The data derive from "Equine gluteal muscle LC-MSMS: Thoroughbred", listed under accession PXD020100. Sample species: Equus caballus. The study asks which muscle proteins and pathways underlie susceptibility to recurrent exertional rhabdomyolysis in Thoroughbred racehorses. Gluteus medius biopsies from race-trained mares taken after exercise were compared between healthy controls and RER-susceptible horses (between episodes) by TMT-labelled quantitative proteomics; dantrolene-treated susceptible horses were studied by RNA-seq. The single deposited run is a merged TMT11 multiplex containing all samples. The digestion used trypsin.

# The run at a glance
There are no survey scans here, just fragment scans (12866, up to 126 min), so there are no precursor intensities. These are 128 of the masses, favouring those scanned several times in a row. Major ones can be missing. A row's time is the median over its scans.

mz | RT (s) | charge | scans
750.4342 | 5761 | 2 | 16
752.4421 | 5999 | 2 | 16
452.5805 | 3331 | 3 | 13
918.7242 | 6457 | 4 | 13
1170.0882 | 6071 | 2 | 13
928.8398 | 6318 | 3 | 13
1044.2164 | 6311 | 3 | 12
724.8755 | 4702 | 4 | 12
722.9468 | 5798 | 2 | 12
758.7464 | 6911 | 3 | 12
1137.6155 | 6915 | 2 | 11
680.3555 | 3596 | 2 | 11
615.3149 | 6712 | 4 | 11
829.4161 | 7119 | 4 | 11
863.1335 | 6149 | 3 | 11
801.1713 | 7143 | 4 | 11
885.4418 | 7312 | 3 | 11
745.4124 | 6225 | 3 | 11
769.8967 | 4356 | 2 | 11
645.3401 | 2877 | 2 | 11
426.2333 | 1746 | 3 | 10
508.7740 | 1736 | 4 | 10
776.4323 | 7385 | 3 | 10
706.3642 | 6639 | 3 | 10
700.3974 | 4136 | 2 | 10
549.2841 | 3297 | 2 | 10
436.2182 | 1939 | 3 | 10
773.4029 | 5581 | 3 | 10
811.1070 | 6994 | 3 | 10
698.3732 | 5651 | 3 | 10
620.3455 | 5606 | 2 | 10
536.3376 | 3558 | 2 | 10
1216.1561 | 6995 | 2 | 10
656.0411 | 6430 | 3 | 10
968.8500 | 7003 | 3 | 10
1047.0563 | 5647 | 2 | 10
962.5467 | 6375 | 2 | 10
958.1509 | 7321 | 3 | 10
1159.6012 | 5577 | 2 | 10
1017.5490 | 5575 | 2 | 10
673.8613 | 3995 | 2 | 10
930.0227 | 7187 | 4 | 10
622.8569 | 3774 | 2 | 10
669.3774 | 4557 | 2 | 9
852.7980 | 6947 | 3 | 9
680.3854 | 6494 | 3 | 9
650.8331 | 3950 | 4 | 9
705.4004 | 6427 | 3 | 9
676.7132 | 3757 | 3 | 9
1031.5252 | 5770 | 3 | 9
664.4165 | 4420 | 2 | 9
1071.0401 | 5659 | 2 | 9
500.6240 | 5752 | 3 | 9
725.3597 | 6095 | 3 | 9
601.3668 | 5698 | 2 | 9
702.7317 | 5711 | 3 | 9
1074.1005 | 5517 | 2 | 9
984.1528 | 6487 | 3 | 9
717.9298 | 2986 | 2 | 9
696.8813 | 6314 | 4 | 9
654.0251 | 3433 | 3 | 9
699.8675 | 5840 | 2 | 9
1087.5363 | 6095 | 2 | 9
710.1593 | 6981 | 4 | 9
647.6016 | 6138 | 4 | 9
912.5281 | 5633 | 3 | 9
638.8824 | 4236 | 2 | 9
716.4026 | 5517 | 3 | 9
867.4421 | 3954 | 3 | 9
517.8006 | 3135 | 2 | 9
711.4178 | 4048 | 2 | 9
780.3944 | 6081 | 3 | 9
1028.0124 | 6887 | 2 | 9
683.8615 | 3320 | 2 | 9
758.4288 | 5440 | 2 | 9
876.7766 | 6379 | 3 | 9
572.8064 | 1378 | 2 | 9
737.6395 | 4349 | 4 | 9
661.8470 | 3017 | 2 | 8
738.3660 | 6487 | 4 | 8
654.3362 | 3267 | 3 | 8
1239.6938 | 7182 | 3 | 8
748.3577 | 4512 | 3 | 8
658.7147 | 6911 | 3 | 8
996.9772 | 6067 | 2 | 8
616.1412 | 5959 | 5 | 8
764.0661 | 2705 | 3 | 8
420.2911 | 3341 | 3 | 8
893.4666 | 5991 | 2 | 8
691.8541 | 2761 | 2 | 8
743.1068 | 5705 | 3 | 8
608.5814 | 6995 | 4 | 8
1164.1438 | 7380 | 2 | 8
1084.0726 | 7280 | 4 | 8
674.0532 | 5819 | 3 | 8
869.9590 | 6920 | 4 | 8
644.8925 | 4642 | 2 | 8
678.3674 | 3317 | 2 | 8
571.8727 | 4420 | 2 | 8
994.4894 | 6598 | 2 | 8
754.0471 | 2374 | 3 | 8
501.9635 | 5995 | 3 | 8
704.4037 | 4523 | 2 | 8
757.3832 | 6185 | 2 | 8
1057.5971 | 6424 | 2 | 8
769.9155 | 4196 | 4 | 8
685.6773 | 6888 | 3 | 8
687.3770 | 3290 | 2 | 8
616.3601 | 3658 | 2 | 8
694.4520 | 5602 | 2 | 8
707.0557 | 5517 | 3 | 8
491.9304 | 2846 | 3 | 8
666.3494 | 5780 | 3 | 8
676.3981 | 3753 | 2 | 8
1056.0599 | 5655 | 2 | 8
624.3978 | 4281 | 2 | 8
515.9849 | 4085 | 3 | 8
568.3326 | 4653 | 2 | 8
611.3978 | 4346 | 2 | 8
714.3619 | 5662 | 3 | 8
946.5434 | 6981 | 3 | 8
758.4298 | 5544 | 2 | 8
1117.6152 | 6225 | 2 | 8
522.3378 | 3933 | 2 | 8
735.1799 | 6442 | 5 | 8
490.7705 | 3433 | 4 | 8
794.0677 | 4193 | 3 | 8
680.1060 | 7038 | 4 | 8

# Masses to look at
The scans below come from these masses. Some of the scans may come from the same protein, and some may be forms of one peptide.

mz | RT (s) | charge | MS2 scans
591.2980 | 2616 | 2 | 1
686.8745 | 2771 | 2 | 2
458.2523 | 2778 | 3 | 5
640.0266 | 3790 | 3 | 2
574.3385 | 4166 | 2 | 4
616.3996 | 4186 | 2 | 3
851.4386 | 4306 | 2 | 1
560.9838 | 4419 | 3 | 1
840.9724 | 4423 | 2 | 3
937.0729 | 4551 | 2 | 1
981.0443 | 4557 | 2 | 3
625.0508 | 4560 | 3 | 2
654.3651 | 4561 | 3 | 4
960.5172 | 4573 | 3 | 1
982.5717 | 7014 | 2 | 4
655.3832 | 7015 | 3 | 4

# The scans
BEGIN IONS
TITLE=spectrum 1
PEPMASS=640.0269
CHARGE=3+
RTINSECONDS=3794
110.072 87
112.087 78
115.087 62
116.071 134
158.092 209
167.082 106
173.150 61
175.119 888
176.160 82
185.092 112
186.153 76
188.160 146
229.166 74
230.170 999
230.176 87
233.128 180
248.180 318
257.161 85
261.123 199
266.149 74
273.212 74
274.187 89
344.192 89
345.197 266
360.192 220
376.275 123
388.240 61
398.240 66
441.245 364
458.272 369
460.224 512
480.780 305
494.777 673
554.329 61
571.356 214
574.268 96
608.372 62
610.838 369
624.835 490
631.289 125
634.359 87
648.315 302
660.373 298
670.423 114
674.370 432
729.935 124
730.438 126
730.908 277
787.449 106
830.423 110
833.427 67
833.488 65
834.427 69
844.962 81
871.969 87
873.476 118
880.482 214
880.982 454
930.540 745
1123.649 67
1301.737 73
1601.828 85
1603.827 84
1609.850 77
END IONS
ID: [TMT6plex]-DDNGK[TMT6plex]PYVLPSVR (confident)
Source protein: Aspartate aminotransferase, mitochondrial (GOT2, P08907)
Annotation:
y1	175.119
y2	274.187
y4	458.272
y5	571.356
y6	670.423
y7	833.488
y8	930.540
y11^2+	729.935
y12^2+	787.449
b1	345.197
b2	460.224
b3	574.268
b4	631.289
b5^2+	494.777
b7^2+	624.835
b8^2+	674.370
b9^2+	730.908
y1-NH3	158.092
y2-NH3	257.161
y3-NH3	344.192
y4-NH3	441.245
y5-NH3	554.329
precursor-NH3^3+	634.359
int(PS-H2O)	167.082
int(PS)	185.092
int(PY-CO)	233.128
int(PY)	261.123
int(PYV)	360.192
immonium R-NH3	112.087
cleaved tag	230.170
y11^2+ iso1	730.438

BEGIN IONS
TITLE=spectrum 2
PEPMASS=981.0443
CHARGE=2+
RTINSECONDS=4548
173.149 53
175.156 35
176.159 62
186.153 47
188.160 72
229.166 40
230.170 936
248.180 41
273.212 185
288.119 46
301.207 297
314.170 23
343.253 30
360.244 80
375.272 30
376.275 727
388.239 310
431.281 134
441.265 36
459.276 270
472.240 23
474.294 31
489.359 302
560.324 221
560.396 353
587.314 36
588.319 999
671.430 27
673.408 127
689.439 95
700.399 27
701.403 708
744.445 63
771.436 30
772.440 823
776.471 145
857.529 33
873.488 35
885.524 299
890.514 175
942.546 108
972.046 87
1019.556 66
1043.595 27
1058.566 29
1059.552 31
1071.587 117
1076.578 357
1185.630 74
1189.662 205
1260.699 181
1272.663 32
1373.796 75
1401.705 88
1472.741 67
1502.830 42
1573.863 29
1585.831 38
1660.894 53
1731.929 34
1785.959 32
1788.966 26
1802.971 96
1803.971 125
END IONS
ID: [TMT6plex]-ASAELALGENSEALK[TMT6plex] (confident)
Source protein: Aspartate aminotransferase, mitochondrial (GOT2, P08907)
Annotation:
y1	376.275
y2	489.359
y3	560.396
y4	689.439
y5	776.471
y6	890.514
y7	1019.556
y8	1076.578
y9	1189.662
y10	1260.699
y12	1502.830
y13	1573.863
y14	1660.894
b1	301.207
b2	388.239
b3	459.276
b4	588.319
b5	701.403
b6	772.440
b7	885.524
b8	942.546
b9	1071.587
b10	1185.630
b11	1272.663
b12	1401.705
b13	1472.741
b14	1585.831
y4-H2O	671.430
y6-NH3	873.488
y8-H2O	1058.566
y8-NH3	1059.552
b3-H2O	441.265
a1	273.212
a2	360.244
a3	431.281
a4	560.324
a5	673.408
a6	744.445
a7	857.529
a9	1043.595
precursor-H2O^2+	972.046
int(SAE)	288.119
int(AEL)	314.170
cleaved tag	230.170

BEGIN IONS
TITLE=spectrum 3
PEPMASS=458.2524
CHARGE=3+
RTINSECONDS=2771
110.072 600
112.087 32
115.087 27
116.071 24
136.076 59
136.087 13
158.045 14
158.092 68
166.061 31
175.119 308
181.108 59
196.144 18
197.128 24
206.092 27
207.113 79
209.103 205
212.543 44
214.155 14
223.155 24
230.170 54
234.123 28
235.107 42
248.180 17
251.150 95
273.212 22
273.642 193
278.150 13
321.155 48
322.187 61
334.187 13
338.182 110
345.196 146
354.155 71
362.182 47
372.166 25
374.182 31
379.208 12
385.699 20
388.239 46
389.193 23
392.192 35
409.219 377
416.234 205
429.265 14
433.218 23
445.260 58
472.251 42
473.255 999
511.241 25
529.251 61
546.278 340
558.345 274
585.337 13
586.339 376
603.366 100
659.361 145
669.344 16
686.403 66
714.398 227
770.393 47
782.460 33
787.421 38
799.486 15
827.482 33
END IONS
ID: [TMT6plex]-DAGLQLHAYR (confident)
Source protein: Aspartate aminotransferase, mitochondrial (GOT2, P08907)
Annotation:
y1	175.119
y2	338.182
y3	409.219
y4	546.278
y4^2+	273.642
y5	659.361
y6	787.421
b1	345.196
b2	416.234
b3	473.255
b4	586.339
b5	714.398
b6	827.482
y1-NH3	158.092
y2-NH3	321.155
y3-NH3	392.192
y4-NH3	529.251
y6-NH3	770.393
y6-NH3^2+	385.699
a2	388.239
a3	445.260
a4	558.345
a5	686.403
a6	799.486
int(HA-CO)	181.108
int(AY-CO)	207.113
int(HA)	209.103
int(LH-CO)	223.155
int(AY)	235.107
int(LH)	251.150
int(LHA)	322.187
int(HAY)	372.166
int(QLH)	379.208
immonium H	110.072
immonium R-NH3	112.087
immonium Y	136.076
cleaved tag	230.170

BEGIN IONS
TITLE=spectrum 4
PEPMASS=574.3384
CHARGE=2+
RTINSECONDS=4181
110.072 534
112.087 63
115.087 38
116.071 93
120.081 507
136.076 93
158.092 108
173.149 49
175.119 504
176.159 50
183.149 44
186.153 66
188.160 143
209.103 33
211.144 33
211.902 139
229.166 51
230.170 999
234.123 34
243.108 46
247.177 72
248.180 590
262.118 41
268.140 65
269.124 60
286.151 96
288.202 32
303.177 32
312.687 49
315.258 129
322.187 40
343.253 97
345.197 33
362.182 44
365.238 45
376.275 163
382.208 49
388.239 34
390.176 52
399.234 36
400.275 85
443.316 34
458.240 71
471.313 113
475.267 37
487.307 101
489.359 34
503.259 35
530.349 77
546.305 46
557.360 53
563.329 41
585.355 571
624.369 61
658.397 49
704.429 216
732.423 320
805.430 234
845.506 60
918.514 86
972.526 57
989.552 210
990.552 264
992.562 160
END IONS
ID: [TMT6plex]-IGANFLQR (confident)
Source protein: Aspartate aminotransferase, mitochondrial (GOT2, P08907)
Annotation:
y1	175.119
y2	303.177
y4	563.329
y7	805.430
b1	343.253
b2	400.275
b3	471.313
b4	585.355
b5	732.423
b6	845.506
y1-NH3	158.092
y2-NH3	286.151
y3-NH3	399.234
y4-NH3	546.305
a1	315.258
a3	443.316
a4	557.360
a5	704.429
int(GAN)	243.108
int(GANF)	390.176
int(NFLQ)	503.259
immonium R-NH3	112.087
immonium F	120.081
cleaved tag	230.170

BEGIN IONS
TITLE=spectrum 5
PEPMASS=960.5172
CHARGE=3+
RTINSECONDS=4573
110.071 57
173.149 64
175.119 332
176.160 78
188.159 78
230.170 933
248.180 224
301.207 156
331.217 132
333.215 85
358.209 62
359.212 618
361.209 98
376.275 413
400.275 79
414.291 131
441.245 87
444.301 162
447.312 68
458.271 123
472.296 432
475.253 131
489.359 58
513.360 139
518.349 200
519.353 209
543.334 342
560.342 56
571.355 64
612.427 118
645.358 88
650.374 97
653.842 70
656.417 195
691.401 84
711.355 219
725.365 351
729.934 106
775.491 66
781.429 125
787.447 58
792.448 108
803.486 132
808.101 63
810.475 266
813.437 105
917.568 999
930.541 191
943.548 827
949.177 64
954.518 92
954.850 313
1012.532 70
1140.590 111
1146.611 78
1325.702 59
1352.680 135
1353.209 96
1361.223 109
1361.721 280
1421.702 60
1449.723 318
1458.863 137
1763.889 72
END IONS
Relative to scan 1, the neutral mass is about 961.47 Da heavier. The peaks in common include that scan's y1, y4, y5, y8, y11^2+ and y12^2+. Shifted by that mass: scan 1's b2 to 1421.702 (b11 here).
ID: [TMT6plex]-MNLGVGAYRDDNGK[TMT6plex]PYVLPSVR (probable)
Source protein: Aspartate aminotransferase, mitochondrial (GOT2, P08907)
Annotation:
y1	175.119
y4	458.271
y5	571.355
y8	930.541
y11	1458.863
y11^2+	729.934
y12^2+	787.447
y19^2+	1146.611
b1	361.209
b2	475.253
b4	645.358
b10^2+	653.842
b11	1421.702
b11^2+	711.355
y4-NH3	441.245
a1	333.215
a3	560.342
precursor-H2O^3+	954.518
precursor-NH3^3+	954.850
cleaved tag	230.170

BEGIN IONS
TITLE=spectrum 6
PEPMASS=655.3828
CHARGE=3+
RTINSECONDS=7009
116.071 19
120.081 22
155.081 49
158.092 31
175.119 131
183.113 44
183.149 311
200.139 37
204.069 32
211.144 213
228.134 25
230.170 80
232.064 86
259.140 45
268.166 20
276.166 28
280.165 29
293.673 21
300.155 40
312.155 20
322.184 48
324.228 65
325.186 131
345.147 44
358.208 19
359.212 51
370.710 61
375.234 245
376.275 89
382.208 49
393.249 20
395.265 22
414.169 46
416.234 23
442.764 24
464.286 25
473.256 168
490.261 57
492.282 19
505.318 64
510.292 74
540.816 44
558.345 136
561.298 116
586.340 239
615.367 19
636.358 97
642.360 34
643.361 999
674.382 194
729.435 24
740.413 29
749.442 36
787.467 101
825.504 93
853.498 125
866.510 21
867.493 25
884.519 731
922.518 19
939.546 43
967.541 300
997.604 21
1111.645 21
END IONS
ID: [TMT6plex]-EGGLGPLNIPLLADVTR (confident)
Source protein: Peroxiredoxin-2 (PRDX2, F7BFT1)
Annotation:
y1	175.119
y2	276.166
y3	375.234
y4	490.261
y5	561.298
y6	674.382
y7	787.467
y8	884.519
y8^2+	442.764
y9	997.604
y10	1111.645
b1	359.212
b2	416.234
b3	473.256
b4	586.340
b5	643.361
b6	740.413
b7	853.498
b8	967.541
y1-NH3	158.092
y2-NH3	259.140
y3-NH3	358.208
y8-H2O	866.510
y8-NH3	867.493
a4	558.345
a5	615.367
a7	825.504
a8	939.546
int(GP)	155.081
int(PL-CO)	183.149
int(LN-CO)	200.139
int(PL)	211.144
int(LN)	228.134
int(LGP)	268.166
int(LAD)	300.155
int(IPL)	324.228
int(PLN)	325.186
int(GPLN)	382.208
int(PLLA)	395.265
int(PLLAD)	510.292
cleaved tag	230.170

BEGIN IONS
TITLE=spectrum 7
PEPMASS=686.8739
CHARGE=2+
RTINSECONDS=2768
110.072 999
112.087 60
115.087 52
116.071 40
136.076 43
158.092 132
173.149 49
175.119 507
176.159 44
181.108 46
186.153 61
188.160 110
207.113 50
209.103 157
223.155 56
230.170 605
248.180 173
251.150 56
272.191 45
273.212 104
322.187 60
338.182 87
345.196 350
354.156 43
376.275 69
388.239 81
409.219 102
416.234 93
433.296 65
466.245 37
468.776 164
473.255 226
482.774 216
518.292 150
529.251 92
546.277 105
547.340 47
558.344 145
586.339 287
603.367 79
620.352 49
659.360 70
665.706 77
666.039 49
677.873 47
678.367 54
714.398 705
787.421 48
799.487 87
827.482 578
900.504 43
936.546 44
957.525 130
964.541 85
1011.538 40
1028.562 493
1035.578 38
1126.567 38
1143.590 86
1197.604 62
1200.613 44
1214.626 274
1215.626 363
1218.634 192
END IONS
Same neutral mass as scan 3, at another charge and at about the same time. Shared peaks include that scan's b5, b6, y1, y2, y3, y4, y5 and y6.
ID: [TMT6plex]-DAGLQLHAYR (confident)
Source protein: Aspartate aminotransferase, mitochondrial (GOT2, P08907)
Annotation:
y1	175.119
y2	338.182
y3	409.219
y4	546.277
y5	659.360
y6	787.421
y7	900.504
y8	957.525
y9	1028.562
b1	345.196
b2	416.234
b3	473.255
b4	586.339
b5	714.398
b6	827.482
b7	964.541
b7^2+	482.774
b8	1035.578
b8^2+	518.292
y1-NH3	158.092
y4-NH3	529.251
y9-NH3	1011.538
a2	388.239
a4	558.344
a6	799.487
a7	936.546
precursor-H2O^2+	677.873
precursor-NH3^2+	678.367
int(HA-CO)	181.108
int(HA)	209.103
int(LH-CO)	223.155
int(LH)	251.150
int(LHA)	322.187
immonium H	110.072
immonium R-NH3	112.087
immonium Y	136.076
cleaved tag	230.170

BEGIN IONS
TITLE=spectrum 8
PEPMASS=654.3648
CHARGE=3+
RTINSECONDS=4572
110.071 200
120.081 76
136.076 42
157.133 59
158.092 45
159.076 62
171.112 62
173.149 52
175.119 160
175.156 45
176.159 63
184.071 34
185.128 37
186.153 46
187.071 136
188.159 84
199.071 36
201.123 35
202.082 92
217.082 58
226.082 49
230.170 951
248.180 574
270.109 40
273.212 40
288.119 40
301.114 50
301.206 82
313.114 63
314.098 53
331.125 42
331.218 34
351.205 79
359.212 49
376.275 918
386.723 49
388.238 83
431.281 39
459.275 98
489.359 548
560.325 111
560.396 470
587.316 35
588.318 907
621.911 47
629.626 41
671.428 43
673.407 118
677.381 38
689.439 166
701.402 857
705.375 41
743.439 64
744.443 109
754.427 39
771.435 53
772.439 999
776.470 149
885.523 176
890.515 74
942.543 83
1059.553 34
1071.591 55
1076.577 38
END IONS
The same neutral mass as scan 2, at another charge and at about the same time. The peaks in common include that scan's b9, y1, y2, y3, y4, y5, y6 and y8.
ID: [TMT6plex]-ASAELALGENSEALK[TMT6plex] (confident)
Source protein: Aspartate aminotransferase, mitochondrial (GOT2, P08907)
Annotation:
y1	376.275
y2	489.359
y3	560.396
y4	689.439
y5	776.470
y6	890.515
y8	1076.577
b1	301.206
b2	388.238
b3	459.275
b4	588.318
b5	701.402
b6	772.439
b7	885.523
b8	942.543
b9	1071.591
y4-H2O	671.428
y8-NH3	1059.553
b6-H2O	754.427
a1	273.212
a3	431.281
a4	560.325
a5	673.407
a6	744.443
int(LA-CO)	157.133
int(SA)	159.076
int(LG)	171.112
int(NS-H2O)	184.071
int(LA)	185.128
int(GE)	187.071
int(SE-H2O)	199.071
int(NS)	202.082
int(SE)	217.082
int(SAE-H2O)	270.109
int(SAE)	288.119
int(GEN)	301.114
int(ENS-H2O)	313.114
int(ENS)	331.125
cleaved tag	230.170

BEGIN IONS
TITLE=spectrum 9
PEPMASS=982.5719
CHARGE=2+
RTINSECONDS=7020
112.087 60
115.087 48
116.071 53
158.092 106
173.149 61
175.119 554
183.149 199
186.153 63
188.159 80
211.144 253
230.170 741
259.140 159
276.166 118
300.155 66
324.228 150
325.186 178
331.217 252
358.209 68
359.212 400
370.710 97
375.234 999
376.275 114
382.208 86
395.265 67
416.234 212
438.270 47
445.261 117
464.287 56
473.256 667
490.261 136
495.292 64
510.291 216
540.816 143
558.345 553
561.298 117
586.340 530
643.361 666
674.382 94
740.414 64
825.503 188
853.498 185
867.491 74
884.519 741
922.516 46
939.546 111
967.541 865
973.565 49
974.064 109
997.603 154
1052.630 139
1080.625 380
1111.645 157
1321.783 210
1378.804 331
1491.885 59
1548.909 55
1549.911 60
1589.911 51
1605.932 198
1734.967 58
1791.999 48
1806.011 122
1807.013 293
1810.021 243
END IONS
The same neutral mass as scan 6, at another charge and at about the same time. Recurring here: that scan's y2, y3, y4, y5, y6, y8, y9 and y10.
ID: [TMT6plex]-EGGLGPLNIPLLADVTR (confident)
Source protein: Peroxiredoxin-2 (PRDX2, F7BFT1)
Annotation:
y1	175.119
y2	276.166
y3	375.234
y4	490.261
y5	561.298
y6	674.382
y8	884.519
y9	997.603
y10	1111.645
y12	1321.783
y13	1378.804
y14	1491.885
y15	1548.909
y16	1605.932
b1	359.212
b2	416.234
b3	473.256
b4	586.340
b5	643.361
b6	740.414
b7	853.498
b8	967.541
b9	1080.625
b14	1589.911
y1-NH3	158.092
y2-NH3	259.140
y3-NH3	358.209
y8-NH3	867.491
a1	331.217
a3	445.261
a4	558.345
a7	825.503
a8	939.546
a9	1052.630
precursor-H2O^2+	973.565
precursor-NH3^2+	974.064
int(PL-CO)	183.149
int(PL)	211.144
int(LAD)	300.155
int(IPL)	324.228
int(PLN)	325.186
int(GPLN)	382.208
int(PLLA)	395.265
int(PLNI)	438.270
int(PLLAD)	510.291
immonium R-NH3	112.087
cleaved tag	230.170
y15 iso1	1549.911

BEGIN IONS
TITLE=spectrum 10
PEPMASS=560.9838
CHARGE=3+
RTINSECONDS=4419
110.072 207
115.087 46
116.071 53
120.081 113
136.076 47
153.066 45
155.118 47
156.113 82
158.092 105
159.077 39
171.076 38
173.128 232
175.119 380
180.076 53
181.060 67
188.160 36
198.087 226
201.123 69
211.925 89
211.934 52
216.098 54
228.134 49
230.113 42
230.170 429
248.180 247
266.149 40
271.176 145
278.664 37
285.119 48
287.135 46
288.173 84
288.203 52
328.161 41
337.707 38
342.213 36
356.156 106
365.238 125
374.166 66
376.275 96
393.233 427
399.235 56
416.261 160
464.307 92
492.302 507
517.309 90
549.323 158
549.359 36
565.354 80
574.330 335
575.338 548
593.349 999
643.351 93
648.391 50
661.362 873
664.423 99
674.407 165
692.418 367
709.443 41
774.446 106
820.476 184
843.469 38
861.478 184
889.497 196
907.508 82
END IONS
ID: [TMT6plex]-YVTVQSISGTGALR (confident)
Source protein: Aspartate aminotransferase, mitochondrial (GOT2, P08907)
Annotation:
y1	175.119
y2	288.203
y4	416.261
y5	517.309
y6	574.330
y7	661.362
y8	774.446
y9	861.478
b1	393.233
b2	492.302
b3	593.349
b4	692.418
b5	820.476
b6	907.508
y1-NH3	158.092
y2-NH3	271.176
y3-NH3	342.213
y4-NH3	399.235
y6-H2O^2+	278.664
y7-H2O	643.351
y9-H2O	843.469
b3-H2O	575.338
b4-H2O	674.407
b6-H2O	889.497
a1	365.238
a2	464.307
a3	565.354
a4	664.423
int(GT)	159.077
int(VT-CO)	173.128
int(QS-H2O)	198.087
int(VT)	201.123
int(QS)	216.098
int(VQ)	228.134
int(TGA)	230.113
int(GTGA)	287.135
immonium Y	136.076
cleaved tag	230.170

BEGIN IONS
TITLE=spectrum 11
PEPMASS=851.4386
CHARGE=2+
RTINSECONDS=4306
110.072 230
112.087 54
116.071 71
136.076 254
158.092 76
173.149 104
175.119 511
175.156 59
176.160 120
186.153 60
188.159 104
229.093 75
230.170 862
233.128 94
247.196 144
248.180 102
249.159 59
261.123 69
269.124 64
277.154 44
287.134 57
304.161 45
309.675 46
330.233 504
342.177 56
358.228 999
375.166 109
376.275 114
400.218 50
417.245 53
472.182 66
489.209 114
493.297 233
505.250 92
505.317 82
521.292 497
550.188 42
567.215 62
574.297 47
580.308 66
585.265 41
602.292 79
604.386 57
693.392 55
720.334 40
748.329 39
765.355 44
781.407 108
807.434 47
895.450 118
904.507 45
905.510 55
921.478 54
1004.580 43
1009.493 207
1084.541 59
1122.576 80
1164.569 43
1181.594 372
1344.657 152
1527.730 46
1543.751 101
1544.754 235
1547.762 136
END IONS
ID: [TMT6plex]-QYMK[TMT6plex]EEEMR (likely)
Source protein: Centrosomal protein 350 (CEP350, F6UCR9), if the peptide is right
Annotation:
y1	175.119
y7	1181.594
y8	1344.657
b1	358.228
b2	521.292
b8	1527.730
y1-NH3	158.092
y7-NH3	1164.569
a1	330.233
a2	493.297
int(YMK[TMT6plex]E)	781.407
immonium R-NH3	112.087
immonium Y	136.076
cleaved tag	230.170

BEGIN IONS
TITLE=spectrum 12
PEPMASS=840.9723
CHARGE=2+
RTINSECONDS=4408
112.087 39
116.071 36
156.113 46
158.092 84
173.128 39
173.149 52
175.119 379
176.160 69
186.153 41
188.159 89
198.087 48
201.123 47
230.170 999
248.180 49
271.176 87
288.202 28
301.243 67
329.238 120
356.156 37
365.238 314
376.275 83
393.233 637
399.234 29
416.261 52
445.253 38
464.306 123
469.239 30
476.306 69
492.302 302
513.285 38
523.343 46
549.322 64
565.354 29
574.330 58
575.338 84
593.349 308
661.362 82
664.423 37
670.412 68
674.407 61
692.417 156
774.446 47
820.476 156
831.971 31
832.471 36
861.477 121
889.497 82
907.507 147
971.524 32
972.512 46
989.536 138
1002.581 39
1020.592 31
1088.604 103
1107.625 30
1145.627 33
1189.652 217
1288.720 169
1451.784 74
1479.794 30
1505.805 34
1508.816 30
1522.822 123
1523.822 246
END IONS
Same neutral mass as scan 10, at another charge and at about the same time. Recurring here: that scan's b6, y1, y2, y4, y6, y7, y8 and y9.
ID: [TMT6plex]-YVTVQSISGTGALR (confident)
Source protein: Aspartate aminotransferase, mitochondrial (GOT2, P08907)
Annotation:
y1	175.119
y2	288.202
y4	416.261
y6	574.330
y7	661.362
y8	774.446
y9	861.477
y10	989.536
y11	1088.604
y12	1189.652
y13	1288.720
b1	393.233
b2	492.302
b3	593.349
b4	692.417
b5	820.476
b6	907.507
b7	1020.592
b8	1107.625
y1-NH3	158.092
y2-NH3	271.176
y4-NH3	399.234
y10-H2O	971.524
y10-NH3	972.512
b3-H2O	575.338
b4-H2O	674.407
b6-H2O	889.497
b7-H2O	1002.581
a1	365.238
a2	464.306
a3	565.354
a4	664.423
precursor-H2O^2+	831.971
precursor-NH3^2+	832.471
int(VT-CO)	173.128
int(VT)	201.123
immonium R-NH3	112.087
cleaved tag	230.170

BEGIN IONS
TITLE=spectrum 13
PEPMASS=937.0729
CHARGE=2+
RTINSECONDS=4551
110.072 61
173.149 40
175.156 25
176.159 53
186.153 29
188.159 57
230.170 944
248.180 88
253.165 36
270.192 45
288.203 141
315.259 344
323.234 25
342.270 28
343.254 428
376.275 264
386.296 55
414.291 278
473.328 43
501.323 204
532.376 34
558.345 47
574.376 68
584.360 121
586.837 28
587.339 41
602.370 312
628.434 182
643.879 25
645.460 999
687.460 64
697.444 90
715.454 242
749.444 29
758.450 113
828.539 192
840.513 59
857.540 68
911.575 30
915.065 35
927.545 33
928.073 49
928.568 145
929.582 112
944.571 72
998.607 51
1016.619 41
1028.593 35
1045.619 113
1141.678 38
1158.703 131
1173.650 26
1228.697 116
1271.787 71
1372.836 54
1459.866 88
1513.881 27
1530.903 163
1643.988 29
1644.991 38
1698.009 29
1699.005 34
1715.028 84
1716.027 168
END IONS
ID: [TMT6plex]-IASTILTSPDLRK[TMT6plex] (confident)
Source protein: Aspartate aminotransferase, mitochondrial (GOT2, P08907)
Annotation:
y1	376.275
y2	532.376
y3	645.460
y5	857.540
y6	944.571
y7	1045.619
y8	1158.703
y9	1271.787
y10	1372.836
y11	1459.866
y12	1530.903
b1	343.254
b2	414.291
b3	501.323
b4	602.370
b5	715.454
b6	828.539
b7	929.582
b8	1016.619
b10	1228.697
b12^2+	749.444
y3-NH3	628.434
y5-NH3	840.513
y6-NH3	927.545
y7-NH3	1028.593
y8-NH3	1141.678
y12-NH3	1513.881
b4-H2O	584.360
b5-H2O	697.444
b7-H2O	911.575
b8-H2O	998.607
a1	315.259
a2	386.296
a3	473.328
a4	574.376
a5	687.460
precursor-H2O^2+	928.073
precursor-NH3^2+	928.568
int(LR)	270.192
cleaved tag	230.170

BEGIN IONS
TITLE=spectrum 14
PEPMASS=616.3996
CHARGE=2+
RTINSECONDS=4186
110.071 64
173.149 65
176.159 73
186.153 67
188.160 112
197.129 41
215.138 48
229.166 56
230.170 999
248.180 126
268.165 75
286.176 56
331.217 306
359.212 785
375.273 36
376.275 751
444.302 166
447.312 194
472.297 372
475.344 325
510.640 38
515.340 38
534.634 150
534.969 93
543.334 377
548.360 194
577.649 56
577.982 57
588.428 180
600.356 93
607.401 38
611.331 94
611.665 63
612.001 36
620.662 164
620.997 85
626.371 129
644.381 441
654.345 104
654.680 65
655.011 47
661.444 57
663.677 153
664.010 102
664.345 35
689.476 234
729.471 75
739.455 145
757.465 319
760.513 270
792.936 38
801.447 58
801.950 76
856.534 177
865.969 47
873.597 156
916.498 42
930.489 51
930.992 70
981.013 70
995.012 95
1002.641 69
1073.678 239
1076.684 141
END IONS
ID: [TMT6plex]-EIATLVK[TMT6plex] (confident)
Source protein: Aspartate aminotransferase, mitochondrial (GOT2, P08907)
Annotation:
y1	376.275
y2	475.344
y3	588.428
y4	689.476
y5	760.513
y6	873.597
b1	359.212
b2	472.297
b3	543.334
b4	644.381
b5	757.465
b6	856.534
b4-H2O	626.371
b5-H2O	739.455
a1	331.217
a2	444.302
a3	515.340
a5	729.471
precursor-H2O^2+	607.401
int(TL-H2O)	197.129
int(TL)	215.138
int(IAT-H2O)	268.165
int(IAT)	286.176
cleaved tag	230.170

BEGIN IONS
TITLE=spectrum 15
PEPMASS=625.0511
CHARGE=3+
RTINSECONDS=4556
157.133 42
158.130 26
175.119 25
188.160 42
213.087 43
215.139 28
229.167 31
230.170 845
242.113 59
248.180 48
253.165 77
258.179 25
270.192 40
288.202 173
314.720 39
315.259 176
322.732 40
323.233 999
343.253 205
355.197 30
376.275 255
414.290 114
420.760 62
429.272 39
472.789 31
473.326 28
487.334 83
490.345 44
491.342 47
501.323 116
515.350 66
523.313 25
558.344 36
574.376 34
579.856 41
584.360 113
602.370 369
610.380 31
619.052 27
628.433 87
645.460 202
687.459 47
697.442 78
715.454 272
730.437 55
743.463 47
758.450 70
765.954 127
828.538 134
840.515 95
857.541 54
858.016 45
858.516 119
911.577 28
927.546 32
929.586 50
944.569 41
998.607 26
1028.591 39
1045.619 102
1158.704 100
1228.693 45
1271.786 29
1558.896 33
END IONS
The same neutral mass as scan 13, in a different charge state and at about the same time. Shared peaks include scan 13's b10, y1, y3, y5, y6, y7, y8 and y9.
ID: [TMT6plex]-IASTILTSPDLRK[TMT6plex] (confident)
Source protein: Aspartate aminotransferase, mitochondrial (GOT2, P08907)
Annotation:
y1	376.275
y3	645.460
y3^2+	323.233
y5	857.541
y5^2+	429.272
y6	944.569
y6^2+	472.789
y7	1045.619
y7^2+	523.313
y8	1158.704
y8^2+	579.856
y9	1271.786
y11^2+	730.437
y12^2+	765.954
b1	343.253
b2	414.290
b3	501.323
b4	602.370
b5	715.454
b6	828.538
b7	929.586
b10	1228.693
y2-NH3	515.350
y2-NH3^2+	258.179
y3-NH3	628.433
y3-NH3^2+	314.720
y4-NH3	743.463
y5-NH3	840.515
y5-NH3^2+	420.760
y6-NH3	927.546
y7-NH3	1028.591
b4-H2O	584.360
b5-H2O	697.442
b7-H2O	911.577
b8-H2O	998.607
a1	315.259
a3	473.326
a4	574.376
a5	687.459
precursor-H2O^3+	619.052
int(PD)	213.087
int(TI)	215.139
int(LR)	270.192
cleaved tag	230.170

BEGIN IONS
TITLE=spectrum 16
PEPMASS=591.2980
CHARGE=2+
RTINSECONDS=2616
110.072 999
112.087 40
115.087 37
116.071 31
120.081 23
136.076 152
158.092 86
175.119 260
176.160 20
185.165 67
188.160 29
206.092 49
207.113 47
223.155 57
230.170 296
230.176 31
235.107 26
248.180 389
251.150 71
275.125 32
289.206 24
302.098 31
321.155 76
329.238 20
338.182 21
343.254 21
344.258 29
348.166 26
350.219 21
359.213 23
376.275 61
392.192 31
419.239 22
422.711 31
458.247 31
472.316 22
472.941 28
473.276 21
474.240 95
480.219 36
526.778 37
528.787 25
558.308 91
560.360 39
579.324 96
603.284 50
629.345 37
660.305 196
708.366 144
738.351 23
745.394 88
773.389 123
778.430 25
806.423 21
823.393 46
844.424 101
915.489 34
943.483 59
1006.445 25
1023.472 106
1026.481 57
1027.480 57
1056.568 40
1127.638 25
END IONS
ID: [TMT6plex]-EDEGIAYR (confident)
Source protein: Peroxiredoxin-2 (PRDX2, F7BFT1)
Annotation:
y1	175.119
y2	338.182
y5	579.324
y6	708.366
y7	823.393
b1	359.213
b2	474.240
b3	603.284
b4	660.305
b5	773.389
b6	844.424
y1-NH3	158.092
y2-NH3	321.155
y3-NH3	392.192
a5	745.394
int(DEG)	302.098
immonium R-NH3	112.087
immonium Y	136.076
cleaved tag	230.170

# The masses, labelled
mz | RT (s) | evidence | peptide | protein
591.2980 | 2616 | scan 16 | [TMT6plex]-EDEGIAYR | PRDX2
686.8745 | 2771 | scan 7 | [TMT6plex]-DAGLQLHAYR | GOT2
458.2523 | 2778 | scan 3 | [TMT6plex]-DAGLQLHAYR | GOT2
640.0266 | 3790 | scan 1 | [TMT6plex]-DDNGK[TMT6plex]PYVLPSVR | GOT2
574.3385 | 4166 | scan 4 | [TMT6plex]-IGANFLQR | GOT2
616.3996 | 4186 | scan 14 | [TMT6plex]-EIATLVK[TMT6plex] | GOT2
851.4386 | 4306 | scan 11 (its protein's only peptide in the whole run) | [TMT6plex]-QYMK[TMT6plex]EEEMR (uncertain) | CEP350, if the peptide is right (rests on one peptide)
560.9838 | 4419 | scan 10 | [TMT6plex]-YVTVQSISGTGALR | GOT2
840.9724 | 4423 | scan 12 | [TMT6plex]-YVTVQSISGTGALR | GOT2
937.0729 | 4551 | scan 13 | [TMT6plex]-IASTILTSPDLRK[TMT6plex] | GOT2
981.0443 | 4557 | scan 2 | [TMT6plex]-ASAELALGENSEALK[TMT6plex] | GOT2
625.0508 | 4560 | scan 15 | [TMT6plex]-IASTILTSPDLRK[TMT6plex] | GOT2
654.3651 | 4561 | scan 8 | [TMT6plex]-ASAELALGENSEALK[TMT6plex] | GOT2
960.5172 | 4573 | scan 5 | [TMT6plex]-MNLGVGAYRDDNGK[TMT6plex]PYVLPSVR | GOT2
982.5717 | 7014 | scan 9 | [TMT6plex]-EGGLGPLNIPLLADVTR | PRDX2
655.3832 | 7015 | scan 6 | [TMT6plex]-EGGLGPLNIPLLADVTR | PRDX2

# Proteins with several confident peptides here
- Scans 1, 2, 3, 4, 5, 7, 8, 10, 12, 13, 14 and 15: 8 peptides of Aspartate aminotransferase, mitochondrial (GOT2, P08907). These scans cover residues 31-52, 79-93, 97-118, 142-151, 199-205 and 297-309 of its 401 residues.
- Scans 6, 9 and 16: 2 peptides of Peroxiredoxin-2 (PRDX2, F7BFT1). These scans cover residues 93-109 and 120-127 of its 230 residues.